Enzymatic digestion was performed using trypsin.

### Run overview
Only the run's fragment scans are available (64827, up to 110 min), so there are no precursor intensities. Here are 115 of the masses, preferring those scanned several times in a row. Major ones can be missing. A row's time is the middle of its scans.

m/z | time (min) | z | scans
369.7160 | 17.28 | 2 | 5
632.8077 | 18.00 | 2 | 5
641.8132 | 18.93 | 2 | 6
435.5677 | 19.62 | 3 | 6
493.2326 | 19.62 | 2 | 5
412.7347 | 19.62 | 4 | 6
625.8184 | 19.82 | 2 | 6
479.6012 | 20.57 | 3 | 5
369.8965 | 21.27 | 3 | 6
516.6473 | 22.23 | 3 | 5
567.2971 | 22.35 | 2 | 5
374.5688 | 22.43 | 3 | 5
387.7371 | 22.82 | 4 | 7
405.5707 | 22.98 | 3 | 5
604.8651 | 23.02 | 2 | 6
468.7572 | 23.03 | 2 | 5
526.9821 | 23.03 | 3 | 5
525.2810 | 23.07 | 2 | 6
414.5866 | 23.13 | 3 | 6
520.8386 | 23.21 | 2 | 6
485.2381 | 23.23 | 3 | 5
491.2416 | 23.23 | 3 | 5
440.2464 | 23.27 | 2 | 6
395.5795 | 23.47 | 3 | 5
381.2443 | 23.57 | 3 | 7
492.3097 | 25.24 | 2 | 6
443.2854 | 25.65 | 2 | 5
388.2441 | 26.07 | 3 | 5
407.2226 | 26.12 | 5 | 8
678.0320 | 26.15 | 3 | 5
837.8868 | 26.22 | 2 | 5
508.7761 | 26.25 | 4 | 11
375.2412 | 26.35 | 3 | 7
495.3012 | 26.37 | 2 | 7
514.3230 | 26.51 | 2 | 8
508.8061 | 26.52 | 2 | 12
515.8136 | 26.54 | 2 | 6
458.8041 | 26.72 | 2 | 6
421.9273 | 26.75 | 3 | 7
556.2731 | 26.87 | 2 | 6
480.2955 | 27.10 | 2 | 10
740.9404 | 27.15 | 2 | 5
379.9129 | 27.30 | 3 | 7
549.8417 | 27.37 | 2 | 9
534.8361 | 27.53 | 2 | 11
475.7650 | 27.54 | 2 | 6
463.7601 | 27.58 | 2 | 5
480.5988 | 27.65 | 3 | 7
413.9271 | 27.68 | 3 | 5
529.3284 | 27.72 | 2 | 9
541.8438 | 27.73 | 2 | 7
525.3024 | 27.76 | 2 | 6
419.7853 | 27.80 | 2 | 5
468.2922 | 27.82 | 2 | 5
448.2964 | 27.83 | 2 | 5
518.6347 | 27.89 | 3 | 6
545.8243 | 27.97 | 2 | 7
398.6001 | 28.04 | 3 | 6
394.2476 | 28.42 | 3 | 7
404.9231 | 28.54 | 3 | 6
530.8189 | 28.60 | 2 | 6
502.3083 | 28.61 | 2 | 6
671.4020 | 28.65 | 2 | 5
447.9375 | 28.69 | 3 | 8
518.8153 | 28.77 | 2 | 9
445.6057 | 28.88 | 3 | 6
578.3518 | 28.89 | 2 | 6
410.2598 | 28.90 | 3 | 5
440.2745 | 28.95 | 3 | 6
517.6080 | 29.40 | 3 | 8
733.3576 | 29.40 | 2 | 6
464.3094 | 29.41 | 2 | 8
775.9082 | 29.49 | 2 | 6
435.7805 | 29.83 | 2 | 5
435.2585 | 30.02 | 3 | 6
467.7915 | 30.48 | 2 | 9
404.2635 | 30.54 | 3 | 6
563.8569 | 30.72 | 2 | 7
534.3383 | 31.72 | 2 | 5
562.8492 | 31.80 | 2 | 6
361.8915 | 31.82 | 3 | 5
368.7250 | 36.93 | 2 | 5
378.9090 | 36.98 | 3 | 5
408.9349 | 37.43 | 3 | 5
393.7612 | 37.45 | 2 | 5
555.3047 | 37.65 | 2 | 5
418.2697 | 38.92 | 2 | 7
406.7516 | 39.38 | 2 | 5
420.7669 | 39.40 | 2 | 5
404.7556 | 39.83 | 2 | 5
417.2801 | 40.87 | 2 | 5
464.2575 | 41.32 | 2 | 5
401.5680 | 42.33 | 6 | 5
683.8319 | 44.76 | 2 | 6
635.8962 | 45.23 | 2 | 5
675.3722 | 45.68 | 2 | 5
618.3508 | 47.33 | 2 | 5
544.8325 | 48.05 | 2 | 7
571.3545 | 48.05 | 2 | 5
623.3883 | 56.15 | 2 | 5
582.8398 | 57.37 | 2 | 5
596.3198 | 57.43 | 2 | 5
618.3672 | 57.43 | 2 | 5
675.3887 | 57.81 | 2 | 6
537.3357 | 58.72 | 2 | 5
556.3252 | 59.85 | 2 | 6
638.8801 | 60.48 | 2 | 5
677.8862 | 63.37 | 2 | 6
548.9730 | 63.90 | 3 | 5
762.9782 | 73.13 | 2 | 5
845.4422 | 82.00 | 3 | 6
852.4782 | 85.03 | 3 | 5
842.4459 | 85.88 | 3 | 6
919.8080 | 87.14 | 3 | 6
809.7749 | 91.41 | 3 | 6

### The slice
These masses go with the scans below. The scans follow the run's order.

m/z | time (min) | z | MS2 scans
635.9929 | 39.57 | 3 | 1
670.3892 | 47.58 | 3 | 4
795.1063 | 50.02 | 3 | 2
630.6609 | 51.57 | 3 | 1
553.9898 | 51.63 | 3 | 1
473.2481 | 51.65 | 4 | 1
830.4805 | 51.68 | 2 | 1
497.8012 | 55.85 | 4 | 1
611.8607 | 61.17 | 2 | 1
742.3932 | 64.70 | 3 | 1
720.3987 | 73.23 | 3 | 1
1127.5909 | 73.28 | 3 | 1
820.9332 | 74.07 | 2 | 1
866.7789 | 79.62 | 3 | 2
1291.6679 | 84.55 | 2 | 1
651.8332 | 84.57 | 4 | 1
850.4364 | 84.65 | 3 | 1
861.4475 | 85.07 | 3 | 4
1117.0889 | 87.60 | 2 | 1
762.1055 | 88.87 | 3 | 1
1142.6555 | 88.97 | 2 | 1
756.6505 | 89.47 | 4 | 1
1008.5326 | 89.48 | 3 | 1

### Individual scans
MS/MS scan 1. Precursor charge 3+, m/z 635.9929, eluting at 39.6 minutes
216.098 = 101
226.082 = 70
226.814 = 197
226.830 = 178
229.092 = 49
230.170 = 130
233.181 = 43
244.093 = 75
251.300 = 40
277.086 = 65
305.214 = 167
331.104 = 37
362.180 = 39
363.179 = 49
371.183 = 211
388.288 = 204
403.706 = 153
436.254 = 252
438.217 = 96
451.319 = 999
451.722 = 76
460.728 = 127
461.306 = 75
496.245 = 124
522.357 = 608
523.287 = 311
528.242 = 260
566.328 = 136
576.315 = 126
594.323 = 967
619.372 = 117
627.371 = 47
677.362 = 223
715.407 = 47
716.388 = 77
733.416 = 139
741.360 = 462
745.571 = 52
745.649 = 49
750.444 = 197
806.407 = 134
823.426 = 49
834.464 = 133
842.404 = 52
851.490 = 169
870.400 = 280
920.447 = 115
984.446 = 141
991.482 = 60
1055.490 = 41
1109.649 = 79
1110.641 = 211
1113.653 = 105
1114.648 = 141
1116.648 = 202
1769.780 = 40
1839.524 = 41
What each peak is:
mz,ion
451.32,y(1)
594.32,b(3)
522.36,y(2)
741.36,b(4)
523.29,b(2)
870.40,b(5)
436.25,b(1)
677.36,b(4)-64
750.44,y(4)
851.49,y(5)
305.21,cleaved tag
984.45,b(6)
733.42,y(4)-17
566.33,a(3)
806.41,b(5)-64
834.46,y(5)-17
576.32,b(3)-18
619.37,y(3)-17
920.45,b(6)-64
216.10,internal TN
244.09,internal EN
226.08,internal EN-18
277.09,internal M[Oxidation]E
991.48,b(7)-64
842.40,a(5)
229.09,internal NN
1055.49,b(7)
Peptide matches:
  [TMTpro]-MSAM[Oxidation]ENATNNAK[TMTpro] - high, 99%

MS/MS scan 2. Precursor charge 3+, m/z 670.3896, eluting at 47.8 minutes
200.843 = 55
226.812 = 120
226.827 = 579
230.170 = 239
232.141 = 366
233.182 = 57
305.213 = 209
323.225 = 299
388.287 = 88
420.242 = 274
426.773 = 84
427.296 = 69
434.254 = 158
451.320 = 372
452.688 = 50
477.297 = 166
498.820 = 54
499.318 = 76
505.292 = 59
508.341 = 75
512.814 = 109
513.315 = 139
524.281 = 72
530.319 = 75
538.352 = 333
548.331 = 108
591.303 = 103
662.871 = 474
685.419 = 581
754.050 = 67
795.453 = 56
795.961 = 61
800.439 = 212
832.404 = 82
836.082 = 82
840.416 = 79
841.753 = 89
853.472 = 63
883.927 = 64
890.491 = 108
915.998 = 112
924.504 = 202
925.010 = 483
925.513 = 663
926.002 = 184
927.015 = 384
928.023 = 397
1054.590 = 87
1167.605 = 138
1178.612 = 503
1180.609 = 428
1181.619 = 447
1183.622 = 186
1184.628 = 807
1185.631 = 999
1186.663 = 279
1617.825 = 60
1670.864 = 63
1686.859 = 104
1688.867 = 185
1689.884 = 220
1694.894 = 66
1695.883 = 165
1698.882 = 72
What each peak is:
mz,ion
685.42,y(3)
662.87,b(7)^2+
451.32,y(1)
538.35,y(2)
420.24,b(1)
800.44,y(4)
305.21,cleaved tag
477.30,b(3)^2+
513.32,b(4)^2+ 13C
512.81,b(4)^2+
548.33,b(5)^2+
426.77,b(2)^2+
795.96,y(9)^2+ 13C
795.45,y(9)^2+
Peptide matches:
  [TMTpro]-DK[TMTpro]TAANN[Deamidated]FSK[TMTpro] - high, 98%

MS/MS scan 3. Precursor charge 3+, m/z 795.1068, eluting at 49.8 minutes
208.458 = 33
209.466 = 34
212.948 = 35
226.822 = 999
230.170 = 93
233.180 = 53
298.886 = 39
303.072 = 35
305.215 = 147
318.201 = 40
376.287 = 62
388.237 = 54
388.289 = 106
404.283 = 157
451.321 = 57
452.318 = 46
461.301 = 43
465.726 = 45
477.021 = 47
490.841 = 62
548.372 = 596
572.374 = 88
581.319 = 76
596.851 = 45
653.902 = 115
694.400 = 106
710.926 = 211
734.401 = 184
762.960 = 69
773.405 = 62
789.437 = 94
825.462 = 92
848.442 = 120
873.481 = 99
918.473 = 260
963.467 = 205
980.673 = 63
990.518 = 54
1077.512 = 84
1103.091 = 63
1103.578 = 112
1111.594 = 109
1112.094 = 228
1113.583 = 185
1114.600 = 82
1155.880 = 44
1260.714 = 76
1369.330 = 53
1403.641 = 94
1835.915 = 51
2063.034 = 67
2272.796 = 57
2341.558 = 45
What each peak is:
mz,ion
548.37,y(2)
918.47,b(10)^2+
710.93,y(6)^2+
963.47,b(6)
734.40,b(4)
404.28,b(1)
305.22,cleaved tag
848.44,b(5)
653.90,y(5)^2+
873.48,internal NYYK[TMTpro]
789.44,p-17^3+
1403.64,b(9)
825.46,y(8)^2+
572.37,y(4)^2+
1077.51,b(7)
980.67,y(3)
490.84,y(3)^2+
376.29,a(1)
451.32,y(1)
990.52,y(11)^2+
Peptide matches:
  [TMTpro]-VTNDNN[Deamidated]NYYK[TMTpro]PK[TMTpro] - high, 98%

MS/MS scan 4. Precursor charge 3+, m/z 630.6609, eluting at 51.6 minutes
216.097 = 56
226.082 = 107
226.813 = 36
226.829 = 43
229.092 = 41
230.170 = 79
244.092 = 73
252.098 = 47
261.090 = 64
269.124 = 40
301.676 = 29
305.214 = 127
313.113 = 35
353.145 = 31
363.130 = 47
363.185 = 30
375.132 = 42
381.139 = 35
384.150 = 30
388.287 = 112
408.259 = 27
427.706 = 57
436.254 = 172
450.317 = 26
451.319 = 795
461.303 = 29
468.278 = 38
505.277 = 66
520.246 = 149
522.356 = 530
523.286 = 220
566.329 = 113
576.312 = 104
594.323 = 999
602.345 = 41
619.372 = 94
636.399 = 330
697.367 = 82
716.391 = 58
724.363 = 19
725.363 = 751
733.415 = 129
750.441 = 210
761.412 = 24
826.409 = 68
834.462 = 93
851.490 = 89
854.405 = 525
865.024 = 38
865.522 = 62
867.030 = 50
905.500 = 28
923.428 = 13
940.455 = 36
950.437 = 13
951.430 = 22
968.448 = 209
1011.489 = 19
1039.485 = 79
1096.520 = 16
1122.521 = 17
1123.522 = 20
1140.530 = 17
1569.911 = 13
Relative to scan 1, this peptide measures about 16.00 Da lighter. Recurring here: scan 1's b(1), b(2), b(3), y(1), y(2), y(4) and y(5). Moved by the same mass: that scan's b(4) to 725.36, b(5) to 854.41, b(6) to 968.45, b(7) to 1039.49.
What each peak is:
mz,ion
594.32,b(3)
451.32,y(1)
725.36,b(4)
522.36,y(2)
854.41,b(5)
636.40,y(3)
523.29,b(2)
750.44,y(4)
968.45,b(6)
436.25,b(1)
733.42,y(4)-17
305.21,cleaved tag
566.33,a(3)
226.08,internal EN-18
576.31,b(3)-18
619.37,y(3)-17
834.46,y(5)-17
851.49,y(5)
697.37,a(4)
1039.49,b(7)
244.09,internal EN
826.41,a(5)
505.28,b(2)-18
261.09,internal ME
216.10,internal TN
375.13,internal MEN
229.09,internal NN
940.46,a(6)
905.50,y(6)-17
408.26,a(1)
951.43,b(6)-17
1123.52,b(8)-18 13C
1011.49,a(7)
1140.53,b(8)
1122.52,b(8)-18
950.44,b(6)-18
Peptide matches:
  [TMTpro]-MSAMENATNNAK[TMTpro] - high, 99%

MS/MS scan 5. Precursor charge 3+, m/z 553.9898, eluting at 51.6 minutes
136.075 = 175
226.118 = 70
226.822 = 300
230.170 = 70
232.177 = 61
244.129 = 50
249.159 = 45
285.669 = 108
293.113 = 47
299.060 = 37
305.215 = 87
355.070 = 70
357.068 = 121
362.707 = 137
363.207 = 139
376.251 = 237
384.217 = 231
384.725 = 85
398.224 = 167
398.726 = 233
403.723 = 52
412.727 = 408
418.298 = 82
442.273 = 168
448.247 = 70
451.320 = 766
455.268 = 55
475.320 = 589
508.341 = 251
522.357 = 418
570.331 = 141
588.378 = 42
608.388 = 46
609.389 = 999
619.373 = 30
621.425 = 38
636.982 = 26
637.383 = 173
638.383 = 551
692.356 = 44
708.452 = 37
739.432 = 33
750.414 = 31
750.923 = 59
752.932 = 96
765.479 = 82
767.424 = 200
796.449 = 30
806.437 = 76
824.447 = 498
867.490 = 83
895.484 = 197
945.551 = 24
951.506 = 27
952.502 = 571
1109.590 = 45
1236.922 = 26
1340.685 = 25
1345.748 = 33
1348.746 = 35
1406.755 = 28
What each peak is:
mz,ion
609.39,y(3)
451.32,y(1)
475.32,b(2)
952.50,b(7)
638.38,b(3)
824.45,b(5)
522.36,y(2)
376.25,b(1)
767.42,b(4)
895.48,b(6)
136.08,imm. Y
305.22,cleaved tag
867.49,a(6)
765.48,y(5)
806.44,b(5)-18
226.12,internal GVS-18
244.13,internal GVS
293.11,internal YQ[Deamidated]
708.45,y(4)
739.43,a(4)
796.45,a(5)
Peptide matches:
  [TMTpro]-AVYQ[Deamidated]GAGVSAK[TMTpro] - high, 99%

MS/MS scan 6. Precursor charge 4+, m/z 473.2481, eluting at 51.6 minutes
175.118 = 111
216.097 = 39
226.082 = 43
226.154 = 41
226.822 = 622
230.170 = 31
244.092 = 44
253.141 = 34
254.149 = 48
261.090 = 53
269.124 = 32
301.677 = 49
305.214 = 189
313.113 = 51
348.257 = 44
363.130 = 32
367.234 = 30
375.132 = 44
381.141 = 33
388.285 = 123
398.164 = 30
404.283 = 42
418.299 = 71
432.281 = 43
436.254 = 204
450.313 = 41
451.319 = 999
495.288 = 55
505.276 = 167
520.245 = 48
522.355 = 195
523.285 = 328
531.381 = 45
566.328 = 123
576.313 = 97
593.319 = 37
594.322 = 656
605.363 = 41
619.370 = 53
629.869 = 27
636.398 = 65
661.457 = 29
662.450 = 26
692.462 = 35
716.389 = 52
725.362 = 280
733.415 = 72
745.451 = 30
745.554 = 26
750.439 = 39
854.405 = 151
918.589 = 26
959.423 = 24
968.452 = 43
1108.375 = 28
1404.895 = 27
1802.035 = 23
Same neutral mass as scan 4, in a different charge state and at about the same time. Recurring here: scan 4's b(3), b(4), b(5), b(6), y(1), y(2), y(3) and y(4).
What each peak is:
mz,ion
451.32,y(1)
594.32,b(3)
523.29,b(2)
725.36,b(4)
436.25,b(1)
522.36,y(2)
305.21,cleaved tag
505.28,b(2)-18
854.41,b(5)
566.33,a(3)
576.31,b(3)-18
733.42,y(4)-17
636.40,y(3)
495.29,a(2)
261.09,internal ME
619.37,y(3)-17
375.13,internal MEN
244.09,internal EN
968.45,b(6)
226.08,internal EN-18
216.10,internal TN
750.44,y(4)
Peptide matches:
  [TMTpro]-MSAMENATNNAK[TMTpro] - high, 99%

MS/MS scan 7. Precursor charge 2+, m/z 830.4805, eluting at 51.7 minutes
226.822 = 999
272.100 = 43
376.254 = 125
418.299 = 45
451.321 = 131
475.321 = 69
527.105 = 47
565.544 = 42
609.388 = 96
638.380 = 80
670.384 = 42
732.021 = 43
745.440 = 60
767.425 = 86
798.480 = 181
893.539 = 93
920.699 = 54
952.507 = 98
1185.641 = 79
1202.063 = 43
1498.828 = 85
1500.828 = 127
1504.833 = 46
The same neutral mass as scan 5, at another charge and at about the same time. Shared peaks include that scan's b(1), b(2), b(3), b(4), b(7), y(1) and y(3).
What each peak is:
mz,ion
451.32,y(1)
376.25,b(1)
952.51,b(7)
609.39,y(3)
893.54,y(7)
767.43,b(4)
638.38,b(3)
1185.64,y(9)
475.32,b(2)
Peptide matches:
  [TMTpro]-AVYQ[Deamidated]GAGVSAK[TMTpro] - high, 99%

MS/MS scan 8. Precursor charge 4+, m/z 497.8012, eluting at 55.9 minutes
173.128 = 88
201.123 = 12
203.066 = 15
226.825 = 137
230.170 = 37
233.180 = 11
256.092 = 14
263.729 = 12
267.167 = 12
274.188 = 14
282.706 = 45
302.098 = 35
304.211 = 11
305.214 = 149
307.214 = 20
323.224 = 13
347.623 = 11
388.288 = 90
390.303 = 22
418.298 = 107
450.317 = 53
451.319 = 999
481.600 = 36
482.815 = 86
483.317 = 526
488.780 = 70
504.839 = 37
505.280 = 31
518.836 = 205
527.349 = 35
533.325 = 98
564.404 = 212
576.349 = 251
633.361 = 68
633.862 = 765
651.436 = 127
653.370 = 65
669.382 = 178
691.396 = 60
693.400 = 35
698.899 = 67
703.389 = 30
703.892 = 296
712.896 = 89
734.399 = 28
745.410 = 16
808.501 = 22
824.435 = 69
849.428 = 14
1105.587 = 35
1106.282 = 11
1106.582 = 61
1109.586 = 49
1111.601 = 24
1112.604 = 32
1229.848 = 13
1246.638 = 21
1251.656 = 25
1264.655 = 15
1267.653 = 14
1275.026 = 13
What each peak is:
mz,ion
451.32,y(1)
633.86,b(6)^2+
483.32,b(3)^2+
703.89,b(8)-18^2+
576.35,b(5)^2+
564.40,y(2)
518.84,b(4)^2+
669.38,b(7)^2+
305.21,cleaved tag
651.44,y(3)
418.30,b(1)
533.33,b(2)
712.90,b(8)^2+
173.13,internal SL-28
282.71,y(2)^2+
302.10,internal ADD
734.40,internal DK[TMTpro]AD
390.30,a(1)
201.12,internal SL
Peptide matches:
  [TMTpro]-LDK[TMTpro]ADDASLK[TMTpro] - high, 99%

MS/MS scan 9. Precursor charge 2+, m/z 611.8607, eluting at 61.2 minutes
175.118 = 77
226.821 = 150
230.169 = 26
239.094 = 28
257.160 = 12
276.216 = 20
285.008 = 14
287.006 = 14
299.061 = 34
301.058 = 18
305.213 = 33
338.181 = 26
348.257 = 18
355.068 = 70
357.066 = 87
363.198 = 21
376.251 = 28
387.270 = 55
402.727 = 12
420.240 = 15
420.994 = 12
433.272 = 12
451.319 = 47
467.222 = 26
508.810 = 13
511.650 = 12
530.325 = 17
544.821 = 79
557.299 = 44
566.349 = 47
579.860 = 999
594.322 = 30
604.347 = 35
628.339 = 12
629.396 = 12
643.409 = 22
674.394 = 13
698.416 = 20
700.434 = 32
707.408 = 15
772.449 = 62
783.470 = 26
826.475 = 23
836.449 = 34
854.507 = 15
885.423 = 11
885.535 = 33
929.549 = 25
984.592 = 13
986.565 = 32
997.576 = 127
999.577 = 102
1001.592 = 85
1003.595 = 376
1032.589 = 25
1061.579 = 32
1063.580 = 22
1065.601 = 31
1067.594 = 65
What each peak is:
mz,ion
579.86,p-64^2+
175.12,y(1)
772.45,b(5)-64
387.27,y(3)
836.45,b(5)
305.21,cleaved tag
885.54,b(6)-64
700.43,y(6)
594.32,b(3)
376.25,b(1)
783.47,y(7)-64
643.41,b(4)-64
348.26,a(1)
530.33,b(3)-64
707.41,b(4)
257.16,y(2)-17
629.40,y(5)
Peptide matches:
  [TMTpro]-AM[Oxidation]ALELVR - fairly high, 90%

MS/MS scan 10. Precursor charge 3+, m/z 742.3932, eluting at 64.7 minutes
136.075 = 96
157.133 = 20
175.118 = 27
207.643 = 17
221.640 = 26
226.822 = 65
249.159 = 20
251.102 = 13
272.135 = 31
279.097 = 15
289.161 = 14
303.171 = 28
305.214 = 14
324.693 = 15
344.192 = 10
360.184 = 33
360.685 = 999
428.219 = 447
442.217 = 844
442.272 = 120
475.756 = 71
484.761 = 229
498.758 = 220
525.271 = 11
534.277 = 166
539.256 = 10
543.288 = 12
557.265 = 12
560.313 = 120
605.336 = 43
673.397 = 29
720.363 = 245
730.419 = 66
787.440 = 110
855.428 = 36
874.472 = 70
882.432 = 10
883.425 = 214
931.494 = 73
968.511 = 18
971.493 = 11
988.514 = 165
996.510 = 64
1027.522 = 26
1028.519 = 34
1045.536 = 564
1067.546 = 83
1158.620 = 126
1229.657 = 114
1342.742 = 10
What each peak is:
mz,ion
360.69,b(3)^2+
442.22,b(4)^2+
1045.54,y(12)
720.36,b(3)
498.76,b(5)^2+
883.43,b(4)
534.28,b(6)^2+
988.51,y(11)
1158.62,y(13)
442.27,b(1)
560.31,y(5)
1229.66,y(14)
787.44,y(8)
136.08,imm. Y
1067.55,b(6)
931.49,y(10)
874.47,y(9)
730.42,y(7)
996.51,b(5)
605.34,b(2)
855.43,a(4)
1028.52,y(12)-17
272.14,y(2)-17
673.40,y(6)
303.17,b(2)^2+
175.12,y(1)
1027.52,y(12)-18
221.64,b(1)^2+
968.51,a(5)
279.10,internal YD
305.21,cleaved tag
289.16,y(2)
251.10,internal YD-28
543.29,y(5)-17
525.27,b(6)-18^2+
971.49,y(11)-17
1342.74,y(15)
Peptide matches:
  [TMTpro]-HYDYIAIGGGSGGIASINR - high, 99%

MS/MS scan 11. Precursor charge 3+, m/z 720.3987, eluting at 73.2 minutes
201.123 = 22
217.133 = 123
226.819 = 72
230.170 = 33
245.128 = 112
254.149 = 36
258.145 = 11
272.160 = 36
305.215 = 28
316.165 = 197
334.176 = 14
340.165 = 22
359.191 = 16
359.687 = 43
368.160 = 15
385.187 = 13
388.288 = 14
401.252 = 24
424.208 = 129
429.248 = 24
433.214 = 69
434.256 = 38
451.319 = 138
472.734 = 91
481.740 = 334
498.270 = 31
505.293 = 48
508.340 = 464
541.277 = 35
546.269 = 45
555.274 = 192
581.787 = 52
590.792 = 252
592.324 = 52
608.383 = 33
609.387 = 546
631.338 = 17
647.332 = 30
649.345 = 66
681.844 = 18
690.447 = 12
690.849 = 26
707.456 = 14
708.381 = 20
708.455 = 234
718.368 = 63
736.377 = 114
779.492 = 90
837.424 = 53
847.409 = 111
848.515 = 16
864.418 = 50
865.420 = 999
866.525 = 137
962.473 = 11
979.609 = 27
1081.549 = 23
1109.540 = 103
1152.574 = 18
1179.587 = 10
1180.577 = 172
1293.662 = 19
What each peak is:
mz,ion
865.42,b(6)
609.39,y(3)
508.34,y(2)
708.46,y(4)
316.17,internal PFA
1180.58,b(9)
451.32,y(1)
866.53,y(6)
217.13,internal PF-28
736.38,b(5)
245.13,internal PF
847.41,b(6)-18
1109.54,b(8)
779.49,y(5)
649.35,b(4)
718.37,b(5)-18
837.42,a(6)
592.32,b(3)
505.29,b(2)
434.26,b(1)
254.15,internal AIS-18
272.16,internal AIS
305.22,cleaved tag
979.61,y(7)
429.25,internal PFAI
1081.55,a(8)
201.12,internal IS
708.38,a(5)
1293.66,b(10)
631.34,b(4)-18
359.19,internal SAVT
848.52,y(6)-18
690.45,y(4)-18
962.47,b(7)
258.15,internal SAV
Peptide matches:
  [TMTpro]-EASGSEPFAISAVTGK[TMTpro] - high, 99%

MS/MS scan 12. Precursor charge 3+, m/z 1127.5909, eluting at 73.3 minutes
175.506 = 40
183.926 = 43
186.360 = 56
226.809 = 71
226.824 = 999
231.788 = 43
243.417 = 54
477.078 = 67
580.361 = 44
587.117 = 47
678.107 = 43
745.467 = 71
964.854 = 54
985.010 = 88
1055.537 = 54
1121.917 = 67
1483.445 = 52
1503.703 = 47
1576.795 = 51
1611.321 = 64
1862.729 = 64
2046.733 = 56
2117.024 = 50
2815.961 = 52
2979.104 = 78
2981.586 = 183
What each peak is: -
Peptide matches: no peptide assigned

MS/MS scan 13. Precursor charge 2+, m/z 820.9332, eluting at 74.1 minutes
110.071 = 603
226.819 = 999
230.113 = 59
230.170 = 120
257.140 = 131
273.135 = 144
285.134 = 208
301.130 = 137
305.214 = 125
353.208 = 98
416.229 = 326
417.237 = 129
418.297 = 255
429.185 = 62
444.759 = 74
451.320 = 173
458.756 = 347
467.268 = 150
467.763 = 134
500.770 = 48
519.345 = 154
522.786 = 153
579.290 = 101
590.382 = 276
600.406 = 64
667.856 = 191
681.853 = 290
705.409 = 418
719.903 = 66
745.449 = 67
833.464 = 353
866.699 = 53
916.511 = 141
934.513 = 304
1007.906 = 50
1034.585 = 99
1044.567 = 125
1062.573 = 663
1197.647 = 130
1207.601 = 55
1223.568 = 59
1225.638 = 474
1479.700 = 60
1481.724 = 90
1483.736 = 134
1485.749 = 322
What each peak is:
mz,ion
1062.57,b(7)
110.07,imm. H
1225.64,b(8)
705.41,b(4)
833.46,b(5)
416.23,y(3)
934.51,b(6)
681.85,b(9)^2+
590.38,b(3)
418.30,b(1)
285.13,internal HF
519.35,b(2)
273.14,internal YH-28
916.51,b(6)-18
301.13,internal YH
257.14,internal HF-28
1197.65,a(8)
305.21,cleaved tag
1044.57,b(7)-18
579.29,y(4)
1034.59,a(7)
429.19,internal QYH
1223.57,y(10)
230.11,internal QT
Peptide matches:
  [TMTpro]-LTADQTQYHFL - high, 99%

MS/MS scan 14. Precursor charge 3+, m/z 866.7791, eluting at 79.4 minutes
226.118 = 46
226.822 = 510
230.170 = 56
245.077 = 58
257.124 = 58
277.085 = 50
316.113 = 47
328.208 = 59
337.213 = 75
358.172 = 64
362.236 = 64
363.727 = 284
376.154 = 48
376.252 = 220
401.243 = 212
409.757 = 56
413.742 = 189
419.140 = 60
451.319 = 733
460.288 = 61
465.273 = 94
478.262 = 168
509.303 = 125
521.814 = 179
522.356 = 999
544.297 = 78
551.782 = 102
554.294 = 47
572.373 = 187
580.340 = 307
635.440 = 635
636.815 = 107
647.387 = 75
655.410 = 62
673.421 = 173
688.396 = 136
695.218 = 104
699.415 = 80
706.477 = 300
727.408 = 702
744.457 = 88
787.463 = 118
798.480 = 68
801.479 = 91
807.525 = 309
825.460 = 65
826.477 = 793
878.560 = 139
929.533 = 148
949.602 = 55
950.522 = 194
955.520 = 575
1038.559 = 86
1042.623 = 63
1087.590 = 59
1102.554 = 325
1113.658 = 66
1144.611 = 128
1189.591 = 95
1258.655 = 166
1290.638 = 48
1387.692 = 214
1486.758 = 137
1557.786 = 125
What each peak is:
mz,ion
522.36,y(2)
826.48,b(5)
451.32,y(1)
727.41,b(4)
635.44,y(3)
955.52,b(6)
1102.55,b(7)
807.53,y(5)
580.34,b(3)
706.48,y(4)
878.56,y(6)
509.30,b(2)
1189.59,b(8)
1038.56,b(7)-64
699.42,a(4)
798.48,a(5)
362.24,b(1)
419.14,internal STDD
245.08,internal DE
949.60,y(7)
277.09,internal EM[Oxidation]
376.15,internal VEM[Oxidation]
1290.64,b(9)
316.11,internal DEA
Peptide matches:
  [TMTpro]-GFAFVEM[Oxidation]STDDEAATAIAK[TMTpro] - high, 99%
Further peaks fit a co-eluting peptide: [TMTpro]-APVTAGQLAVENGHYVVETLAR [z=3] - y(4) 460.29, b(3) 572.37, b(4) 673.42, y(6) 688.40, b(5) 744.46, y(7) 787.46, b(6) 801.48, b(7) 929.53, b(8) 1042.62, y(9) 1087.59, b(9) 1113.66, y(10) 1144.61, y(11) 1258.66, y(12) 1387.69, y(13) 1486.76

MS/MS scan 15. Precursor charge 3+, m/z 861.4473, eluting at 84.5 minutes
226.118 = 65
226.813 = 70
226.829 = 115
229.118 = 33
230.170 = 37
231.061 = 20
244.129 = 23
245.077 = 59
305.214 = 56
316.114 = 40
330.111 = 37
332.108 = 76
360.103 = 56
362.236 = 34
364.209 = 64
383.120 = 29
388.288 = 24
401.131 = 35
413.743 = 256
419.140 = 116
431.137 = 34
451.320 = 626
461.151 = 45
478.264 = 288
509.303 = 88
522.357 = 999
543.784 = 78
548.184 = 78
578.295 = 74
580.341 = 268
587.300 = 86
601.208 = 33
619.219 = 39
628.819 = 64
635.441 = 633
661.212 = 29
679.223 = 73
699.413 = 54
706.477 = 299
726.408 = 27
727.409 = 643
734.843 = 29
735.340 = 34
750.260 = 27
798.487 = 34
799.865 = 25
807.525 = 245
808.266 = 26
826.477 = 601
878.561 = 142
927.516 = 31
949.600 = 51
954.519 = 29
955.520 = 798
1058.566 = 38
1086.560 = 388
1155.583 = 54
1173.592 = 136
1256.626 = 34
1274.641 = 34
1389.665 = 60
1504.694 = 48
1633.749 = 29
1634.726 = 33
Against scan 14, this peptide measures about 16.00 Da lighter. The peaks in common include that scan's b(6), y(1), y(2), y(3), y(4), y(5), y(6) and y(7). Shifted by that mass: scan 14's b(7) to 1086.56, b(8) to 1173.59, b(9) to 1274.64.
What each peak is:
mz,ion
522.36,y(2)
955.52,b(6)
727.41,b(4)
635.44,y(3)
451.32,y(1)
826.48,b(5)
1086.56,b(7)
706.48,y(4)
580.34,b(3)
807.53,y(5)
878.56,y(6)
1173.59,b(8)
419.14,internal STDD
509.30,b(2)
332.11,internal TDD
226.12,internal AAT-18
1389.67,b(10)
245.08,internal DE
305.21,cleaved tag
360.10,internal DDE
699.41,a(4)
1155.58,b(8)-18
949.60,y(7)
1504.69,b(11)
461.15,internal TDDE
316.11,internal DEA
1058.57,a(7)
362.24,b(1)
798.49,a(5)
1256.63,b(9)-18
1274.64,b(9)
229.12,internal VE
1633.75,b(12)
244.13,internal AAT
231.06,internal DD
Peptide matches:
  [TMTpro]-GFAFVEMSTDDEAATAIAK[TMTpro] - high, 99%

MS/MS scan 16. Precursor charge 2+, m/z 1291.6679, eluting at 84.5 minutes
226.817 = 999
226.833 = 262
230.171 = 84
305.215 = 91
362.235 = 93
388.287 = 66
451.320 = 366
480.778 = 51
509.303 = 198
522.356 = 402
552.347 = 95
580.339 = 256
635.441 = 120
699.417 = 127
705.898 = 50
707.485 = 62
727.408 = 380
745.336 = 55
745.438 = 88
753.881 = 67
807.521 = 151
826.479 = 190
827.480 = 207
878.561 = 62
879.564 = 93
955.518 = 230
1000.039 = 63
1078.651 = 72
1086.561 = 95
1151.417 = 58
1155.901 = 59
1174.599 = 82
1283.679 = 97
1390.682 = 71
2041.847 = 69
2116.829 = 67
The same neutral mass as scan 15, at another charge and at about the same time. Shared peaks include that scan's b(5), b(6), b(7), y(1), y(2), y(3), y(5) and y(6).
What each peak is:
mz,ion
522.36,y(2)
727.41,b(4)
451.32,y(1)
580.34,b(3)
955.52,b(6)
509.30,b(2)
826.48,b(5)
807.52,y(5)
699.42,a(4)
635.44,y(3)
552.35,a(3)
1086.56,b(7)
362.24,b(1)
305.22,cleaved tag
1078.65,y(8)
878.56,y(6)
Peptide matches:
  [TMTpro]-GFAFVEMSTDDEAATAIAK[TMTpro] - high, 99%

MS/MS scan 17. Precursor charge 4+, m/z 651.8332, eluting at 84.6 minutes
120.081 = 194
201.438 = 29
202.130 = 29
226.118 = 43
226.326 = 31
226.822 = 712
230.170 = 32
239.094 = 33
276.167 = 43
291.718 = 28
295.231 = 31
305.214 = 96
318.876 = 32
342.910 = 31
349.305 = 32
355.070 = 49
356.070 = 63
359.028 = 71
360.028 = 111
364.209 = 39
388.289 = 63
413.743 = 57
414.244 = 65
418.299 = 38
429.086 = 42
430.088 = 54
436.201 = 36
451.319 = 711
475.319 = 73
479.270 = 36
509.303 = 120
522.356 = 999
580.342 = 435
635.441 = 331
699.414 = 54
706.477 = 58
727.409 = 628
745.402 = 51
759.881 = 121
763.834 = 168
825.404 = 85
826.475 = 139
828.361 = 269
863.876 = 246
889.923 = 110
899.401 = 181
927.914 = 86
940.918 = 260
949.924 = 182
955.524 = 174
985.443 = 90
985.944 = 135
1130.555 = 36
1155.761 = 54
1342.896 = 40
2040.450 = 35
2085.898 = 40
Compared with scan 16, this peptide measures about 21.98 Da heavier. Recurring here: that scan's b(2), b(3), b(4), b(5), b(6), y(1), y(2) and y(3).
What each peak is:
mz,ion
522.36,y(2)
451.32,y(1)
727.41,b(4)
580.34,b(3)
635.44,y(3)
120.08,imm. F
955.52,b(6)
826.48,b(5)
759.88,y(12)^2+
509.30,b(2)
889.92,y(14)^2+
305.21,cleaved tag
825.40,y(13)^2+
706.48,y(4)
699.41,a(4)
Peptide matches:
  [TMTpro]-GFAFVEMSTDDEAATAIAK[TMTpro] plus a sodium ion in place of a proton (+21.982 Da), site not determined - fairly high, 90%

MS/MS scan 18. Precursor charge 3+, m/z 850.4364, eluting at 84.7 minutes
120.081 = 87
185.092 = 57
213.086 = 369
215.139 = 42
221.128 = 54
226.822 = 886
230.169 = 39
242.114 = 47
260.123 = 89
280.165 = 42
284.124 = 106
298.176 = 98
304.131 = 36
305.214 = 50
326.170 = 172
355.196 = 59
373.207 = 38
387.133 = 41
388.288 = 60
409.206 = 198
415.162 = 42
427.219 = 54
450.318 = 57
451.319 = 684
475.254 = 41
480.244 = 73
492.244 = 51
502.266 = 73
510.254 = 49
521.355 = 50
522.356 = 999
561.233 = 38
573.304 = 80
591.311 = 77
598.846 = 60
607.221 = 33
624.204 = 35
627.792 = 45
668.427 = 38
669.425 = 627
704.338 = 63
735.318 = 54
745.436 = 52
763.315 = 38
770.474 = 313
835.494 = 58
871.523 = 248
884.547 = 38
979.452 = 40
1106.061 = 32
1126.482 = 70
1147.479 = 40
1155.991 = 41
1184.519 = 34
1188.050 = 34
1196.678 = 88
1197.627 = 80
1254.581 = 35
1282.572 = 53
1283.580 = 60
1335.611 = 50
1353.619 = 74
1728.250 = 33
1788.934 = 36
What each peak is:
mz,ion
522.36,y(2)
451.32,y(1)
669.43,y(3)
213.09,internal PD
770.47,y(4)
871.52,y(5)
326.17,internal PDL
284.12,internal APD
260.12,b(3)
1196.68,y(8)
120.08,imm. F
573.30,b(6)-18
591.31,b(6)
1353.62,b(13)
502.27,b(5)-18
1126.48,b(10)
704.34,b(7)-18
1283.58,b(12) 13C
598.85,y(8)^2+
355.20,b(4)-18
185.09,internal PD-28
427.22,internal PDLT
1282.57,b(12)
1335.61,b(13)-18
305.21,cleaved tag
242.11,b(3)-18
215.14,internal TL
979.45,b(9)
373.21,b(4)
304.13,internal M[Oxidation]GV
1254.58,a(12)
Peptide matches:
  TGTLFAMEQM[Oxidation]GVAPDLTTFAK[TMTpro] - high, 98%

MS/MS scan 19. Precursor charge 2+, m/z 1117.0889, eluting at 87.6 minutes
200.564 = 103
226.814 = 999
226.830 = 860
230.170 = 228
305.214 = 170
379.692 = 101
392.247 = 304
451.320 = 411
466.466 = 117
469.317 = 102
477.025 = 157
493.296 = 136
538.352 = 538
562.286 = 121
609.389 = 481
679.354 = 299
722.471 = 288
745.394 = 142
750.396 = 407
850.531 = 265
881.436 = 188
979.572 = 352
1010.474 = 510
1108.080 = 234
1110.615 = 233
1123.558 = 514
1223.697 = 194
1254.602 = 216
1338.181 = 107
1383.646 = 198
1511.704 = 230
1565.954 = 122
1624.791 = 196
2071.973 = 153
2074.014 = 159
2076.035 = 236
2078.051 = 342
What each peak is:
mz,ion
538.35,y(2)
1123.56,b(8)
1010.47,b(7)
609.39,y(3)
451.32,y(1)
750.40,b(5)
979.57,y(6)
392.25,b(1)
679.35,b(4)
722.47,y(4)
850.53,y(5)
1108.08,p-18^2+
1110.62,y(7)
1511.70,b(11)
1254.60,b(9)
1383.65,b(10)
1624.79,b(12)
1223.70,y(8)
881.44,b(6)
305.21,cleaved tag
493.30,b(2)
Peptide matches:
  [TMTpro]-STGEAMELMEQLASK[TMTpro] - high, 99%

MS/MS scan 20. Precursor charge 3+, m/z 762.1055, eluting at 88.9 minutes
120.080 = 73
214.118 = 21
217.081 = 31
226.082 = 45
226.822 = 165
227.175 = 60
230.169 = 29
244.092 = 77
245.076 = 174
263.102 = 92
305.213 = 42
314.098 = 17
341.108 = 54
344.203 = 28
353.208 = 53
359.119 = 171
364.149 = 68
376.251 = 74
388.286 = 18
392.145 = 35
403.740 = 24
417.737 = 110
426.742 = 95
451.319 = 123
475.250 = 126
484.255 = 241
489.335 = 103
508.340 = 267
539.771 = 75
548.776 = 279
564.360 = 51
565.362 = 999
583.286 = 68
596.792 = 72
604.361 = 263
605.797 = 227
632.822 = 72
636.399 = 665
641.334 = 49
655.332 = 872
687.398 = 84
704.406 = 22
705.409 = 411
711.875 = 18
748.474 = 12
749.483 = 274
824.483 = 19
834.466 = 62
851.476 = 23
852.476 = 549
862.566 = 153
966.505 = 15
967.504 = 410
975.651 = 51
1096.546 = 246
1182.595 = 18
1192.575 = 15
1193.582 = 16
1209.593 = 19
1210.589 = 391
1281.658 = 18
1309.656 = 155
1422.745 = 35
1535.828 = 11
What each peak is:
mz,ion
565.36,y(3)
636.40,y(4)
852.48,b(5)
705.41,b(4)
967.50,b(6)
1210.59,b(8)
749.48,y(5)
508.34,y(2)
604.36,b(3)
1096.55,b(7)
245.08,internal DE
359.12,internal DEN
1309.66,b(9)
862.57,y(6)
451.32,y(1)
489.34,b(2)
263.10,internal FD
687.40,b(4)-18
244.09,internal EN
376.25,b(1)
120.08,imm. F
364.15,internal DTF
834.47,b(5)-18
227.18,internal IL
341.11,internal DEN-18
975.65,y(7)
226.08,internal EN-18
305.21,cleaved tag
1422.75,b(10)
392.15,internal FDE
217.08,internal DT
214.12,internal NV
824.48,a(5)
1182.60,a(8)
1281.66,a(9)
1193.58,b(8)-18 13C
1192.58,b(8)-18
1535.83,b(11)
Peptide matches:
  [TMTpro]-ALDTFDENVILIAGGK[TMTpro] - high, 99%

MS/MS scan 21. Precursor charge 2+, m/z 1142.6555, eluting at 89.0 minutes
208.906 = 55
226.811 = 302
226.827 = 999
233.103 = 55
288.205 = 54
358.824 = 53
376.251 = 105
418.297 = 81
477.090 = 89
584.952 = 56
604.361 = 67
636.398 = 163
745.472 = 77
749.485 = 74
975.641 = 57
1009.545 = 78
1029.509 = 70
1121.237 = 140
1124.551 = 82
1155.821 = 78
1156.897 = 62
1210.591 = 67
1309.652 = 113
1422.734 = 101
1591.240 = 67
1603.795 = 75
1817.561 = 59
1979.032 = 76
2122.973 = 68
Same neutral mass as scan 20, at another charge and at about the same time. Shared peaks include that scan's b(1), b(3), b(8), b(9), b(10), y(4), y(5) and y(7).
What each peak is:
mz,ion
636.40,y(4)
1309.65,b(9)
376.25,b(1)
1422.73,b(10)
749.49,y(5)
1210.59,b(8)
604.36,b(3)
975.64,y(7)
Peptide matches:
  [TMTpro]-ALDTFDENVILIAGGK[TMTpro] - fairly high, 90%

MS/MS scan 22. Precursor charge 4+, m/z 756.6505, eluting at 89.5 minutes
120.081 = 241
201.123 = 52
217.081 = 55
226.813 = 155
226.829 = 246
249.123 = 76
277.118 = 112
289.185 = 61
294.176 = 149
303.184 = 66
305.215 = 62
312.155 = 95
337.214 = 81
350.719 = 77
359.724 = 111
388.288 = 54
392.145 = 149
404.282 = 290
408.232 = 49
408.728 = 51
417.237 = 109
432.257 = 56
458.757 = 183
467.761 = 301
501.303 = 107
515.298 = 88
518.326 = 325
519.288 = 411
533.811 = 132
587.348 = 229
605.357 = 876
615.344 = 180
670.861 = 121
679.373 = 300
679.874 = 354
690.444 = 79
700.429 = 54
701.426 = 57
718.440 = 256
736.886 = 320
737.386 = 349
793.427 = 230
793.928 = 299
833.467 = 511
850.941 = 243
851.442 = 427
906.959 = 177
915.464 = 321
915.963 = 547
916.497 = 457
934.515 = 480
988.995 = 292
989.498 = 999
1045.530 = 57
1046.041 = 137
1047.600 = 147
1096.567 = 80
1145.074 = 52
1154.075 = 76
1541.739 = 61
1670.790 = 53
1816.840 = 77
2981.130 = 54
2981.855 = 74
What each peak is:
mz,ion
605.36,b(3)
915.96,y(13)^2+ 13C
833.47,b(5)
934.52,b(6)
916.50,b(6)-18
851.44,y(12)^2+ 13C
519.29,y(5)
679.87,y(9)^2+ 13C
737.39,y(10)^2+ 13C
518.33,b(2)
915.46,y(13)^2+
736.89,y(10)^2+
679.37,y(9)^2+
793.93,y(11)^2+ 13C
989.00,y(14)^2+
404.28,b(1)
718.44,b(4)
850.94,y(12)^2+
120.08,imm. F
793.43,y(11)^2+
587.35,b(3)-18
615.34,y(8)^2+
392.15,internal FED
1047.60,b(7)
1046.04,y(15)^2+ 13C
533.81,y(7)^2+
670.86,y(9)-17^2+
277.12,internal FE
501.30,b(2)-17
690.44,a(4)
249.12,internal FE-28
305.22,cleaved tag
1045.53,y(15)^2+
432.26,y(4)
217.08,internal DT
700.43,b(4)-18
201.12,internal SL
Peptide matches:
  [TMTpro]-VNSLDTLFEDIDQYK[TMTpro]DSSVAR - high, 99%

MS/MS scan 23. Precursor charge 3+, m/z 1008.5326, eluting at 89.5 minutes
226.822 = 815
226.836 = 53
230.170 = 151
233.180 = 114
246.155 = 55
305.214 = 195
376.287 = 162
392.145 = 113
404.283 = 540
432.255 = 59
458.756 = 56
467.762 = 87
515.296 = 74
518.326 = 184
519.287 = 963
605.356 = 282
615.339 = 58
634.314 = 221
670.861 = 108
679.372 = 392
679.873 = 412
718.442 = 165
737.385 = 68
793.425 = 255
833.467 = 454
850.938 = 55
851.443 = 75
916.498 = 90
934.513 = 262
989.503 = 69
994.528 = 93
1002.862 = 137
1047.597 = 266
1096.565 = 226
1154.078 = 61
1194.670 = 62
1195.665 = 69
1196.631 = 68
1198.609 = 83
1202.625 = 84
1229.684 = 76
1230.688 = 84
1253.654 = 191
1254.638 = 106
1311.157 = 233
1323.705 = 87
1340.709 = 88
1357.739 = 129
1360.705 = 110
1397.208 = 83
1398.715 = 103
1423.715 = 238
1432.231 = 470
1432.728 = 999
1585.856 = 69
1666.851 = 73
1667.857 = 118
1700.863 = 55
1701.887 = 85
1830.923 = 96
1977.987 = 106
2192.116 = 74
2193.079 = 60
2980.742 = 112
Same neutral mass as scan 22, in a different charge state and at about the same time. The peaks in common include scan 22's b(6), b(7), y(4), y(5), y(8)^2+, y(9)^2+, y(11)^2+ and y(12)^2+.
What each peak is:
mz,ion
519.29,y(5)
404.28,b(1)
833.47,b(5)
679.87,y(9)^2+ 13C
679.37,y(9)^2+
605.36,b(3)
1047.60,b(7)
934.51,b(6)
793.43,y(11)^2+
634.31,y(6)
305.21,cleaved tag
518.33,b(2)
718.44,b(4)
376.29,a(1)
1002.86,p-17^3+
1357.74,y(9)
1667.86,b(12) 13C
392.15,internal FED
670.86,y(9)-17^2+
916.50,b(6)-18
1340.71,y(9)-17
1323.71,b(9)
1230.69,y(8) 13C
1229.68,y(8)
851.44,y(12)^2+ 13C
1666.85,b(12)
1195.67,b(8) 13C
1585.86,y(11)
1194.67,b(8)
432.26,y(4)
615.34,y(8)^2+
246.16,y(2)
850.94,y(12)^2+
1700.86,y(12)
Peptide matches:
  [TMTpro]-VNSLDTLFEDIDQYK[TMTpro]DSSVAR - high, 99%

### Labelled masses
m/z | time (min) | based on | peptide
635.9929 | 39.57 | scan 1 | [TMTpro]-MSAM[Oxidation]ENATNNAK[TMTpro]
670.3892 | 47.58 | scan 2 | [TMTpro]-DK[TMTpro]TAANN[Deamidated]FSK[TMTpro]
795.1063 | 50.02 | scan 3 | [TMTpro]-VTNDNN[Deamidated]NYYK[TMTpro]PK[TMTpro]
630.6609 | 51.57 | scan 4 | [TMTpro]-MSAMENATNNAK[TMTpro]
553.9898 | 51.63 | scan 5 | [TMTpro]-AVYQ[Deamidated]GAGVSAK[TMTpro]
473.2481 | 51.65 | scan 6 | [TMTpro]-MSAMENATNNAK[TMTpro]
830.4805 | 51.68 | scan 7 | [TMTpro]-AVYQ[Deamidated]GAGVSAK[TMTpro]
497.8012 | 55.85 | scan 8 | [TMTpro]-LDK[TMTpro]ADDASLK[TMTpro]
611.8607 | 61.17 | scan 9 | [TMTpro]-AM[Oxidation]ALELVR
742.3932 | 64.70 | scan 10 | [TMTpro]-HYDYIAIGGGSGGIASINR
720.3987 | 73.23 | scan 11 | [TMTpro]-EASGSEPFAISAVTGK[TMTpro]
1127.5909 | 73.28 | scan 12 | unassigned
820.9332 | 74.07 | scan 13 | [TMTpro]-LTADQTQYHFL
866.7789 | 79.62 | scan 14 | [TMTpro]-GFAFVEM[Oxidation]STDDEAATAIAK[TMTpro]
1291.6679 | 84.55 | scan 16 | [TMTpro]-GFAFVEMSTDDEAATAIAK[TMTpro]
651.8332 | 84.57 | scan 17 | [TMTpro]-GFAFVEMSTDDEAATAIAK[TMTpro], carrying a sodium ion in place of a proton (+21.982 Da) at an undetermined site
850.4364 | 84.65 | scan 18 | TGTLFAMEQM[Oxidation]GVAPDLTTFAK[TMTpro]
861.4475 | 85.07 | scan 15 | [TMTpro]-GFAFVEMSTDDEAATAIAK[TMTpro]
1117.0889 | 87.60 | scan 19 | [TMTpro]-STGEAMELMEQLASK[TMTpro]
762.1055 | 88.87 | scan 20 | [TMTpro]-ALDTFDENVILIAGGK[TMTpro]
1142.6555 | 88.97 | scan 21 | [TMTpro]-ALDTFDENVILIAGGK[TMTpro]
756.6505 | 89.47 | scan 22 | [TMTpro]-VNSLDTLFEDIDQYK[TMTpro]DSSVAR
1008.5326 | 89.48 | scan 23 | [TMTpro]-VNSLDTLFEDIDQYK[TMTpro]DSSVAR